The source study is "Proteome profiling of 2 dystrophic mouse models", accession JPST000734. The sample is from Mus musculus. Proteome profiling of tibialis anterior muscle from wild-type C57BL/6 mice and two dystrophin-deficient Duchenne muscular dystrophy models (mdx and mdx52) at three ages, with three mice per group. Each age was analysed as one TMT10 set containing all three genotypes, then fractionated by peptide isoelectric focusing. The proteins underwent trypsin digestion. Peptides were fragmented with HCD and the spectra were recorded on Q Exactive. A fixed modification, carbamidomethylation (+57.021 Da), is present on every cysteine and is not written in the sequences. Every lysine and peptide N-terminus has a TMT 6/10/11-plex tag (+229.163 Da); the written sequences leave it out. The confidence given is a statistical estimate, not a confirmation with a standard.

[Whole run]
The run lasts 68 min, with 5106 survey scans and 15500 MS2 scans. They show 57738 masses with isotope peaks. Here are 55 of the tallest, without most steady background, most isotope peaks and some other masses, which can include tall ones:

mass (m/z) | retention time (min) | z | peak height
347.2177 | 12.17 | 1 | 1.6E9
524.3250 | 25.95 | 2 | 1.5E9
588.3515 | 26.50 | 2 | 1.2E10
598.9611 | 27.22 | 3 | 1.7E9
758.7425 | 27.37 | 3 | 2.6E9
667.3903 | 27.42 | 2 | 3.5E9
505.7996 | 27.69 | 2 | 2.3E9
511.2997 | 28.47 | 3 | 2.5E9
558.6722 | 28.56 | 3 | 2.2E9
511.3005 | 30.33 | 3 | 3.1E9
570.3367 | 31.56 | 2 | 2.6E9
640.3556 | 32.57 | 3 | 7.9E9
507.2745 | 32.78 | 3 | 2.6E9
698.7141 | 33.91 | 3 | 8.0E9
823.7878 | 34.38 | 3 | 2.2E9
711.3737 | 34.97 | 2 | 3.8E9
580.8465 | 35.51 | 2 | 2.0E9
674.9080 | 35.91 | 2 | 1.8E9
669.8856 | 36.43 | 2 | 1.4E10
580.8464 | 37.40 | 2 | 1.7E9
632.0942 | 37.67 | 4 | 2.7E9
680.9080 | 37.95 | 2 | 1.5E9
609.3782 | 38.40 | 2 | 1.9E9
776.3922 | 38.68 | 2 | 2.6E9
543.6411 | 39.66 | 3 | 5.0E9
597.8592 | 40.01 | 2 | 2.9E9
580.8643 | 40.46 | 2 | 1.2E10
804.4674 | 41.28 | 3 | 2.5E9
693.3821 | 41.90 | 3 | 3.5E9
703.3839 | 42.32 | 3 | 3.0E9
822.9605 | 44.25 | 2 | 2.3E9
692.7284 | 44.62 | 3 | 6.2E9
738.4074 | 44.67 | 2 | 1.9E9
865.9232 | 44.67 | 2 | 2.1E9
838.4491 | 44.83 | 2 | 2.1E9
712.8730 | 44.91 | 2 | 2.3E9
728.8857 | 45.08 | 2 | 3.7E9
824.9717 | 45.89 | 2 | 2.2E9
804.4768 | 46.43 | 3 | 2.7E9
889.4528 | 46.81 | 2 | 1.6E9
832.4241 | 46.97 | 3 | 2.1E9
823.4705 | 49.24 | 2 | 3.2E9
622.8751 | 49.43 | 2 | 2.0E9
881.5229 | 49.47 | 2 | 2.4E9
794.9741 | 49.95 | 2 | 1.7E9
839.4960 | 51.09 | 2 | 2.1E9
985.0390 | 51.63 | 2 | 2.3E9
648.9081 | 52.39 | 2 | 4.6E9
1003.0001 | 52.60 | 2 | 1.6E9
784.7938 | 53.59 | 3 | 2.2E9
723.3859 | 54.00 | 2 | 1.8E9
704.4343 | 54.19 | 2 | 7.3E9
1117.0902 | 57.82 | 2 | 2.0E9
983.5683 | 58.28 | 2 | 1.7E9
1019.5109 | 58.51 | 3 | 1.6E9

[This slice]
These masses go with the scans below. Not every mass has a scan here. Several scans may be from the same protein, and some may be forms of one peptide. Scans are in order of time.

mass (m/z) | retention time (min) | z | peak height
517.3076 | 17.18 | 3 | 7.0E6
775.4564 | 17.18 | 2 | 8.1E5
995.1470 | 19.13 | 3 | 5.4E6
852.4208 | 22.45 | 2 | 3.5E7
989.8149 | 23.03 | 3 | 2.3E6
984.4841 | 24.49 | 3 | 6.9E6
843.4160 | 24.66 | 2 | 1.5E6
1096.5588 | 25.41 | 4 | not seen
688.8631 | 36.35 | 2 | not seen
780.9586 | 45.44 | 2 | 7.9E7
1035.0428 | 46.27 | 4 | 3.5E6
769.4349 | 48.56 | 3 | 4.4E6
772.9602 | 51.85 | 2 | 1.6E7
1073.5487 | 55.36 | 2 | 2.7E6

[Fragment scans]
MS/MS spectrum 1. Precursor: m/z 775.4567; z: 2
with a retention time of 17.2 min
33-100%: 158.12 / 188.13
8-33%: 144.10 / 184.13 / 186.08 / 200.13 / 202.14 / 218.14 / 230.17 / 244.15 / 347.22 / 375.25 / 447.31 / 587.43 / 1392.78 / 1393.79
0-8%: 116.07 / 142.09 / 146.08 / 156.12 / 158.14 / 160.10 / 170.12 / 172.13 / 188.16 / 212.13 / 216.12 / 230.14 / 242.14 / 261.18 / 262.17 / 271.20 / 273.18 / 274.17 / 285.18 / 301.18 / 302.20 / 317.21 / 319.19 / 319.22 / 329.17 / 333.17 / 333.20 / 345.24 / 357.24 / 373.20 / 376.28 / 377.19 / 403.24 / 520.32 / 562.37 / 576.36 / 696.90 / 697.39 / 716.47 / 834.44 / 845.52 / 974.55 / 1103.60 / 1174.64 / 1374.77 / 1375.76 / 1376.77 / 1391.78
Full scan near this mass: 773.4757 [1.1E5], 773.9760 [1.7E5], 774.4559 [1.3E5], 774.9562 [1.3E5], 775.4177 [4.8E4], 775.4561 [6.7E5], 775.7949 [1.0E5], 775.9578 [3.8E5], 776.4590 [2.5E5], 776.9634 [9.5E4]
Assigned peaks: {"y1 +K": 376.28, "y2 +A": 447.31, "y3 +E": 576.36, "y5 +EE": 834.44, "b1 +K": 587.43, "b2 +E": 716.47, "b3 +E": 845.52, "b4 +E": 974.55, "b5 +E": 1103.60, "b6 +A": 1174.64, "tag ion": 230.17}
Assignment: KEEEEAK
Chance of being right: 0.90
Alternative assignments: none
Protein: Troponin T, slow skeletal muscle (Tnnt1, O88346) (or a close relative)

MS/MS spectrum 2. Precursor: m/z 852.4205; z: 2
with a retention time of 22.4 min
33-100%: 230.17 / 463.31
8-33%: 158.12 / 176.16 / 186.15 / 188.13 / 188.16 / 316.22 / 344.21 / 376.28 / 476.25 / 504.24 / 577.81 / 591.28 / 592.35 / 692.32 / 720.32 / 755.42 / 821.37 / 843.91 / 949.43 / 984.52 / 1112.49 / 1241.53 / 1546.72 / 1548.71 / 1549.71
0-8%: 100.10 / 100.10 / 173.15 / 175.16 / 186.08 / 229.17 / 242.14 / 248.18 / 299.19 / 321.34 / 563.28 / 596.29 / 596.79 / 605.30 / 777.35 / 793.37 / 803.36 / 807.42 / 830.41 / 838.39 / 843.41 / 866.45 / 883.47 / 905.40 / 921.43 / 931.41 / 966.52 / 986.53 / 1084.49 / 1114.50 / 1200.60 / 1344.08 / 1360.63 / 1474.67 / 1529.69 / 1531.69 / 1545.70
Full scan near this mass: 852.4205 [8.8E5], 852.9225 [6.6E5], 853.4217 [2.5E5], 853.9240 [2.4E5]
Assigned peaks: {"y1 +K": 376.28, "y2 +S": 463.31, "y3 +E": 592.35, "y4 +Y": 755.42, "y5 +Q": 883.47, "y6 +T": 984.52, "y8 +SE": 1200.60, "y9 +C": 1360.63, "b1 +N": 344.21, "b2 +C": 504.24, "b3 +S": 591.28, "b4 +E": 720.32, "b5 +T": 821.37, "b6 +Q": 949.43, "b7 +Y": 1112.49, "b8 +E": 1241.53, "y5-NH3": 866.45, "y6-H2O": 966.52, "b5-H2O": 803.36, "b6-H2O": 931.41, "a1": 316.22, "a2": 476.25, "a3": 563.28, "a4": 692.32, "a5": 793.37, "a6": 921.43, "a7": 1084.49, "p-H2O++": 843.41, "p-NH3++": 843.91, "tag ion": 230.17}
Assignment: NCSETQYESK
Chance of being right: 0.99
Alternative assignments: none
Protein: 14-3-3 protein gamma (Ywhag, P61982)

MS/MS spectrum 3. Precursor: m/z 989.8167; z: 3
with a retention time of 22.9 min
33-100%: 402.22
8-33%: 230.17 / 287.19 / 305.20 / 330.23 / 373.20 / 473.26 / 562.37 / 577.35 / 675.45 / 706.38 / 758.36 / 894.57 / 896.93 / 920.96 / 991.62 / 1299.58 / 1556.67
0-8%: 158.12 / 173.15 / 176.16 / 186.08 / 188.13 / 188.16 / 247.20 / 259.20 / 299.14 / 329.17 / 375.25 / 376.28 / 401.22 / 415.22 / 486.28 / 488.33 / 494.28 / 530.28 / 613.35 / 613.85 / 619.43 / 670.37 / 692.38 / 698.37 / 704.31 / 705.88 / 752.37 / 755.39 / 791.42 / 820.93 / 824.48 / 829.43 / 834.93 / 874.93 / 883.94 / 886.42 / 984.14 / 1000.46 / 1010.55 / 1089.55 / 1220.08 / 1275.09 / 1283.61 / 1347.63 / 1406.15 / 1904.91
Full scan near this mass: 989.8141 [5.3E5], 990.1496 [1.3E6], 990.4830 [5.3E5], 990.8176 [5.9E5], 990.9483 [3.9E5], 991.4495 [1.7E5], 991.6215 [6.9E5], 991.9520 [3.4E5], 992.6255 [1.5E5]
Assigned peaks: {"y7": 758.36, "y9 +GA": 886.42, "y10 +N": 1000.46, "y13 +P(ox)GE": 1299.58, "y16 +P(ox)GS": 1556.67, "y25++": 1283.61, "b1 +G": 287.19, "b2 +D": 402.22, "b3 +A": 473.26, "b4 +G": 530.28, "b6 +PA": 698.37, "b7 +G": 755.39, "b9++ +P(ox)K": 613.35, "b11++ +GE": 706.38, "b13++ +P(ox)G": 791.42, "b14++ +S": 834.93, "y25-NH3++": 1275.09, "a1": 259.20, "a6": 670.37, "p-NH3+++": 984.14, "int P(ox)GQ": 299.14, "tag ion": 230.17}
Assignment: GDAGPAGP(ox)KGEP(ox)GSP(ox)GENGAP(ox)GQMGPR
Chance of being right: 0.40
Alternative assignments: GDAGPAGP(ox)KGEP(ox)GSP(ox)GENGAPGQM(ox)GPR [0.30]
These differ only in where the modification sits.
Protein: Collagen alpha-1(I) chain (Col1a1, P11087), if the peptide is right

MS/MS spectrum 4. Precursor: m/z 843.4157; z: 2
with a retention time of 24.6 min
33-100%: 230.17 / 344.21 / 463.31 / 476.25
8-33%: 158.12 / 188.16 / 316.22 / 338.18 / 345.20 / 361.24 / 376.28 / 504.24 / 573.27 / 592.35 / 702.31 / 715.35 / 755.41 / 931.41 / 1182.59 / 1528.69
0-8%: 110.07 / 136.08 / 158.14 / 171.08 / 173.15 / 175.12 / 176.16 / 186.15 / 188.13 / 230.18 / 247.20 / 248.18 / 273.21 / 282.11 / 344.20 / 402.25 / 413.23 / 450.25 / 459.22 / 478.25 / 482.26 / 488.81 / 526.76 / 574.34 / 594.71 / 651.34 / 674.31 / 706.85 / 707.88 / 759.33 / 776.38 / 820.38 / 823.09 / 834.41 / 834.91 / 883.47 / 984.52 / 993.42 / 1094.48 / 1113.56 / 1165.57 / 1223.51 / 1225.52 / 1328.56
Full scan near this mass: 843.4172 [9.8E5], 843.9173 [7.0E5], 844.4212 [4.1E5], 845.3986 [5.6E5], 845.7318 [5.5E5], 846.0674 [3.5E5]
Against scan 2, this peptide measures about 18.01 Da lighter. Recurring here: scan 2's b1, b2, y1, y2, y3, y4, y5 and y6. Moved by the same mass: scan 2's b3 to 573.27, b4 to 702.31, b6 to 931.41, b7 to 1094.48, b8 to 1223.51.
Assigned peaks: {"y1 +K": 376.28, "y2 +S": 463.31, "y3 +E": 592.35, "y4 +Y": 755.41, "y5 +Q": 883.47, "y6 +T": 984.52, "y7 +E": 1113.56, "y8 +S(-h2o)": 1182.59, "b1 +N": 344.21, "b2 +C": 504.24, "b3 +S(-h2o)": 573.27, "b4 +E": 702.31, "b6 +TQ": 931.41, "b7 +Y": 1094.48, "b8 +E": 1223.51, "y3-H2O": 574.34, "y8-NH3": 1165.57, "a1": 316.22, "a2": 476.25, "a4": 674.31, "p-H2O++": 834.41, "p-NH3++": 834.91, "immonium Y": 136.08, "tag ion": 230.17}
Assignment: NCS(-h2o)ETQYESK
Chance of being right: 0.90
Alternative assignments: none
Protein: 14-3-3 protein gamma (Ywhag, P61982)

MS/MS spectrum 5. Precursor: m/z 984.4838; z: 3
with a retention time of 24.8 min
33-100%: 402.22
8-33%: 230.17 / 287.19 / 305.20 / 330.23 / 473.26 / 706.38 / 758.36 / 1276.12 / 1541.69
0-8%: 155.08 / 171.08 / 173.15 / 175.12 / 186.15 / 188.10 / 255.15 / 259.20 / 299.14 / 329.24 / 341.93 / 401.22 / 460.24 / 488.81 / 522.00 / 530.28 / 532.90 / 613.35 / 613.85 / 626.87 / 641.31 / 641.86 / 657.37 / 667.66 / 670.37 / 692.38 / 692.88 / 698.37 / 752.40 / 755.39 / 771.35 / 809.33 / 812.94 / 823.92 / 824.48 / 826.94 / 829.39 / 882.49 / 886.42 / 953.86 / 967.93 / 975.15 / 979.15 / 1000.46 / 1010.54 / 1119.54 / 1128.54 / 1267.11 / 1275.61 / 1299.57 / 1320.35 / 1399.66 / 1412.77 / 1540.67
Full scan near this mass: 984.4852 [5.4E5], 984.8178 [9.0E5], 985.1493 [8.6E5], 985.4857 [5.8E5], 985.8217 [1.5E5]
Assigned peaks: {"y1 +R": 175.12, "y4 +MGP": 460.24, "y7 +P(ox)GQ": 758.36, "y8 +A": 829.39, "y9 +G": 886.42, "y10 +N": 1000.46, "y13 +P(ox)GE": 1299.57, "y16 +PGS": 1540.67, "y25++": 1275.61, "b1 +G": 287.19, "b2 +D": 402.22, "b3 +A": 473.26, "b4 +G": 530.28, "b6 +PA": 698.37, "b7 +G": 755.39, "b9++ +P(ox)K": 613.35, "b10++ +G": 641.86, "b11++ +E": 706.38, "b14++ +PGS": 826.94, "y2-NH3": 255.15, "y25-NH3++": 1267.11, "a1": 259.20, "a6": 670.37, "int GP": 155.08, "int GP(ox)": 171.08, "int P(ox)GQ": 299.14, "int P(ox)KGE": 657.37, "tag ion": 230.17, "y25++ isotope": 1276.12}
Assignment: GDAGPAGP(ox)KGEPGSP(ox)GENGAP(ox)GQMGPR
Chance of being right: 0.70
Alternative assignments: none
Protein: Collagen alpha-1(I) chain (Col1a1, P11087), if the peptide is right

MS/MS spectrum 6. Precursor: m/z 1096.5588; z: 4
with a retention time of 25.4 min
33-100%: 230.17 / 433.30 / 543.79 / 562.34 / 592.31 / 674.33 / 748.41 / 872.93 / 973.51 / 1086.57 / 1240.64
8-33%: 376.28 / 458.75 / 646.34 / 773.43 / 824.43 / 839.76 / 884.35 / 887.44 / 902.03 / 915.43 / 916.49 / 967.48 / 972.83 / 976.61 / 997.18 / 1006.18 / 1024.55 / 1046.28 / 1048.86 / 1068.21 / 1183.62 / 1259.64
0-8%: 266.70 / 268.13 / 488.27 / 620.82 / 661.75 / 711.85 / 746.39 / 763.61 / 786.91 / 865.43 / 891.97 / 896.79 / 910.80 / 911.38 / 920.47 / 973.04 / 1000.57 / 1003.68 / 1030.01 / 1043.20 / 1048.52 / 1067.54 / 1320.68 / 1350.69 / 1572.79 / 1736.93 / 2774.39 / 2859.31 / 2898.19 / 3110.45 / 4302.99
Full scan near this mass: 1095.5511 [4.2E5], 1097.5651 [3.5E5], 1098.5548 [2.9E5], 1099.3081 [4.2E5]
Assigned peaks: nothing assigned
Assignment: no reliable match

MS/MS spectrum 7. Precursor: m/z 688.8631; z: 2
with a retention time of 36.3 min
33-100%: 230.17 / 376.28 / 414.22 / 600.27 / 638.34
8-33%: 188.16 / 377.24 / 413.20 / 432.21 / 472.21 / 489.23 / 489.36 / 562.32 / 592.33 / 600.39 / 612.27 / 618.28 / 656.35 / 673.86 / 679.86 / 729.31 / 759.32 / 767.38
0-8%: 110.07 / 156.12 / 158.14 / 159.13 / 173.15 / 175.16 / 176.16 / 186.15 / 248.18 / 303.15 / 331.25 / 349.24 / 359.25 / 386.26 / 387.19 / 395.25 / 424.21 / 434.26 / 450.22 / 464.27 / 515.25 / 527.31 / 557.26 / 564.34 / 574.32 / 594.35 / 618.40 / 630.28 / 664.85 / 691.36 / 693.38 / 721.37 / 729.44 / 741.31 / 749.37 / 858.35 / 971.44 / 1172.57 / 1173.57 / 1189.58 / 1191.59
Assigned peaks: {"y1 +K": 376.28, "y2 +I": 489.36, "y3 +E": 618.40, "b1 +F": 377.24, "b2 +S": 464.27, "b3 +Q": 592.33, "b4 +E(ca)": 759.32, "y1-NH3": 359.25, "y3-H2O": 600.39, "y4-H2O": 767.38, "b3-H2O": 574.32, "b4-H2O": 741.31, "a1": 349.24, "a3": 564.34, "p-H2O++": 679.86, "tag ion": 230.17}
Assignment: FSQEEIK plus a calcium ion in place of two protons (+37.947 Da), site not determined
Chance of being right: 0.90
Alternative assignments: none
Protein: Myosin regulatory light chain 11 (Myl11, P97457) (or a close relative)

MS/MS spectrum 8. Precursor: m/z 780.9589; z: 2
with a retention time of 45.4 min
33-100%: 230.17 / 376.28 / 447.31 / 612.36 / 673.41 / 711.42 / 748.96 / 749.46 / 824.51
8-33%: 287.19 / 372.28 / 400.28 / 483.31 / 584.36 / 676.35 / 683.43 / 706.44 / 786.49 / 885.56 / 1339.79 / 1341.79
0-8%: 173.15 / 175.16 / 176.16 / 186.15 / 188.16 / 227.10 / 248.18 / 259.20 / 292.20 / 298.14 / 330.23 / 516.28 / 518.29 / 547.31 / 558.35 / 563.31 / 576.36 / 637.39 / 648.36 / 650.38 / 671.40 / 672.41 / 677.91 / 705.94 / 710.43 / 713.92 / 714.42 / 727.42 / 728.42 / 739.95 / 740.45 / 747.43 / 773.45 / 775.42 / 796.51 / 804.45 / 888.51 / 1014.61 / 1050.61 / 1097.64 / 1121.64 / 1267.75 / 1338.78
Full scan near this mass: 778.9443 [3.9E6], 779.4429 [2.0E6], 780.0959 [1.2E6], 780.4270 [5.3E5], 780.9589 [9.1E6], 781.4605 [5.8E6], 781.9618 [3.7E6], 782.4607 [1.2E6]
Assigned peaks: {"y1 +K": 376.28, "y2 +A": 447.31, "y3 +E": 576.36, "y4 +P": 673.41, "y5 +L": 786.49, "y6 +V": 885.56, "y7 +E": 1014.61, "b1 +G": 287.19, "b2 +L": 400.28, "b3 +M(ox)": 547.31, "b4 +E": 676.35, "b5 +V": 775.42, "b6 +L": 888.51, "y3-H2O": 558.35, "y8-CH4SO": 1097.64, "b3-CH4SO": 483.31, "b4-CH4SO": 612.36, "b5-CH4SO": 711.42, "b6-CH4SO": 824.51, "b8-CH4SO": 1050.61, "b9-CH4SO": 1121.64, "a1": 259.20, "a2": 372.28, "a4": 648.36, "a5": 747.43, "p-CH4SO++": 748.96, "int PEA": 298.14, "tag ion": 230.17, "p-CH4SO++ isotope": 749.46}
Assignment: GLM(ox)EVLPEAK
Chance of being right: 0.99
Alternative assignments: none
Protein: ADP-ribosylhydrolase ARH1 (Adprh, P54923)

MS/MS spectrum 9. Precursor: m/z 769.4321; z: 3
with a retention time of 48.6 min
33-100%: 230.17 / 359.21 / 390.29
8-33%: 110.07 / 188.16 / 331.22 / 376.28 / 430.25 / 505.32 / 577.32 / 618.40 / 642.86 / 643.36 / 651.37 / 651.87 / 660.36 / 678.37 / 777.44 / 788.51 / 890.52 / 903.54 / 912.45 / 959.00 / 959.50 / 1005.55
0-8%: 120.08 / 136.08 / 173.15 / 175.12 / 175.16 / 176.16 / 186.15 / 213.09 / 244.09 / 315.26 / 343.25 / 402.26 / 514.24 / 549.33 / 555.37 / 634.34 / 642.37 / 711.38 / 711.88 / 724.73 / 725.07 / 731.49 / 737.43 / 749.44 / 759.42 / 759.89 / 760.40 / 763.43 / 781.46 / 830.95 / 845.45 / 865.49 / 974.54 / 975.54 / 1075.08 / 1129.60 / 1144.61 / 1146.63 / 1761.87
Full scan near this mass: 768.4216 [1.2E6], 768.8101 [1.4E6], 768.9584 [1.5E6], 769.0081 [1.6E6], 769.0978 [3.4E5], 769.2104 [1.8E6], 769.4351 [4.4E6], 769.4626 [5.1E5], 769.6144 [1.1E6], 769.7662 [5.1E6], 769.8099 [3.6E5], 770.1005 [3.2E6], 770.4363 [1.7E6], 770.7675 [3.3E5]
Assigned peaks: nothing assigned
Assignment: unassigned

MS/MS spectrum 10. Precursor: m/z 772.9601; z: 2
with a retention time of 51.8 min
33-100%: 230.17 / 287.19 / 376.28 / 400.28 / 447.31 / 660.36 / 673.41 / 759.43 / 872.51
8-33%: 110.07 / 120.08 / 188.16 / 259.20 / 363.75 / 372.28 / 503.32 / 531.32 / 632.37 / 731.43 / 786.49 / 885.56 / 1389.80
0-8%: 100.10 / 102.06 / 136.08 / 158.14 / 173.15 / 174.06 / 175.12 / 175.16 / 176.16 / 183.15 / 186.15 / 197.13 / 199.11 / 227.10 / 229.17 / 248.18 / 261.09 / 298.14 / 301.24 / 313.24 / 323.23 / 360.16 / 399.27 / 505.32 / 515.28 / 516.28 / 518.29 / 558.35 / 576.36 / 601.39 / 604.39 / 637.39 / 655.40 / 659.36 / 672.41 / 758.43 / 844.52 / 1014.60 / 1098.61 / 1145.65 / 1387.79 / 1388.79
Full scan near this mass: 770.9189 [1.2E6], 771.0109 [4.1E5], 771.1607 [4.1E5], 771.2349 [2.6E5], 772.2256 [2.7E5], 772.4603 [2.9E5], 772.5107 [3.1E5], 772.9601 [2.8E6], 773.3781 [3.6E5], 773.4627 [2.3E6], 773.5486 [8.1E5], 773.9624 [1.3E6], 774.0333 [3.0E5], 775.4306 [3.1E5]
Against scan 8, the neutral mass is about 16.00 Da lighter. The peaks in common include scan 8's b2, y1, y2, y3, y4, y5, y6 and y7. Moved by the same mass: that scan's b3 to 531.32, b4 to 660.36, b5 to 759.43, b6 to 872.51.
Assigned peaks: {"y1 +K": 376.28, "y2 +A": 447.31, "y3 +E": 576.36, "y4 +P": 673.41, "y5 +L": 786.49, "y6 +V": 885.56, "y7 +E": 1014.60, "y8 +M": 1145.65, "b1 +G": 287.19, "b2 +L": 400.28, "b3 +M": 531.32, "b4 +E": 660.36, "b5 +V": 759.43, "b6 +L": 872.51, "b8 +PE": 1098.61, "y3-H2O": 558.35, "y4-H2O": 655.40, "a1": 259.20, "a2": 372.28, "a3": 503.32, "a4": 632.37, "a5": 731.43, "a6": 844.52, "int PE-CO": 199.11, "int PE": 227.10, "int ME": 261.09, "int PEA": 298.14, "int MEV": 360.16, "immonium E": 102.06, "tag ion": 230.17}
Assignment: GLMEVLPEAK
Chance of being right: 0.99
Alternative assignments: none
Protein: ADP-ribosylhydrolase ARH1 (Adprh, P54923)

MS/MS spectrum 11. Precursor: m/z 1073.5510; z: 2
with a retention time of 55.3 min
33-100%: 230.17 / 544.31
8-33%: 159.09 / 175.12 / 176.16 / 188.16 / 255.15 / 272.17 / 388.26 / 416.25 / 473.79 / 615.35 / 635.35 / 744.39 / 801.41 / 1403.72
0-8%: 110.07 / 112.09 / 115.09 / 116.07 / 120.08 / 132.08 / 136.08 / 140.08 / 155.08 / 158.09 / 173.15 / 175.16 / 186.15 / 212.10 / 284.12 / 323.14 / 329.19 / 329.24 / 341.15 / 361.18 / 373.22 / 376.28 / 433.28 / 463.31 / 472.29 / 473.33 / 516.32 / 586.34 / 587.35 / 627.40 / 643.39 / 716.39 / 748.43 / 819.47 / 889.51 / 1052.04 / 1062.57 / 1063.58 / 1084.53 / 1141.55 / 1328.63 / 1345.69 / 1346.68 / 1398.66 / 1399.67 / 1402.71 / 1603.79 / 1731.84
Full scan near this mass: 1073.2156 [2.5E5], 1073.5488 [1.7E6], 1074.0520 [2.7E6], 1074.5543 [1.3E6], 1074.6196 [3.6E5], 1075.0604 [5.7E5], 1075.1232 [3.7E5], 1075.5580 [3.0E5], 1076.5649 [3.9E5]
Assigned peaks: {"y1 +R": 175.12, "y2 +P": 272.17, "y3 +T": 373.22, "y4 +V": 472.29, "y5 +Y": 635.35, "y6 +I": 748.43, "y7 +A": 819.47, "y9 +GW": 1062.57, "y12 +PGE": 1345.69, "y13 +G": 1402.71, "b1 +W": 416.25, "b2 +Q": 544.31, "b3 +A": 615.35, "b4 +E": 744.39, "b5 +G": 801.41, "b8 +PGE": 1084.53, "b9 +G": 1141.55, "b11 +WA": 1398.66, "y1-NH3": 158.09, "y2-NH3": 255.15, "a1": 388.26, "a2": 516.32, "a3": 587.35, "a4": 716.39, "int GP": 155.08, "int GPG": 212.10, "int EGP": 284.12, "int EGPG": 341.15, "immonium R-NH3": 112.09, "immonium Y": 136.08, "immonium W": 159.09, "tag ion": 230.17, "y9 isotope": 1063.58, "y12 isotope": 1346.68, "y13 isotope": 1403.72}
Assignment: WQAEGPGEGWAIYVTPR
Chance of being right: 0.99
Alternative assignments: none
Protein: Torsin-1A-interacting protein 1 (Tor1aip1, Q921T2)

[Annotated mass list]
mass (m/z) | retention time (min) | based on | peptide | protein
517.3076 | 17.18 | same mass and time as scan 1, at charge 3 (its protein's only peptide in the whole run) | KEEEEAK | Tnnt1 (or a close relative) (rests on one peptide)
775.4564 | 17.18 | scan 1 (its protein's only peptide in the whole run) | KEEEEAK | Tnnt1 (or a close relative) (rests on one peptide)
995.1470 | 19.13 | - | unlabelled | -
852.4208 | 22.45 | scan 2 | NCSETQYESK | Ywhag
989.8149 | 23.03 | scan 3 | GDAGPAGP(ox)KGEP(ox)GSP(ox)GENGAP(ox)GQMGPR (only a guess) | Col1a1, if the peptide is right
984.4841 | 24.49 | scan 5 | GDAGPAGP(ox)KGEPGSP(ox)GENGAP(ox)GQMGPR (uncertain) | Col1a1, if the peptide is right
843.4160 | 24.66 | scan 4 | NCS(-h2o)ETQYESK | Ywhag
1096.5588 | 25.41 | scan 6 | unlabelled | -
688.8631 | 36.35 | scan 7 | FSQEEIK with a calcium ion in place of two protons (+37.947 Da); the site is not settled | Myl11 (or a close relative)
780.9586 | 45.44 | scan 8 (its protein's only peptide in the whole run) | GLM(ox)EVLPEAK | Adprh (rests on one peptide)
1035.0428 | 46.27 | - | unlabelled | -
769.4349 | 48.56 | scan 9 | unlabelled | -
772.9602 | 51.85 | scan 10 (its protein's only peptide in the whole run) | GLMEVLPEAK | Adprh (rests on one peptide)
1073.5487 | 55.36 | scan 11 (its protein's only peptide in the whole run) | WQAEGPGEGWAIYVTPR | Tor1aip1 (rests on one peptide)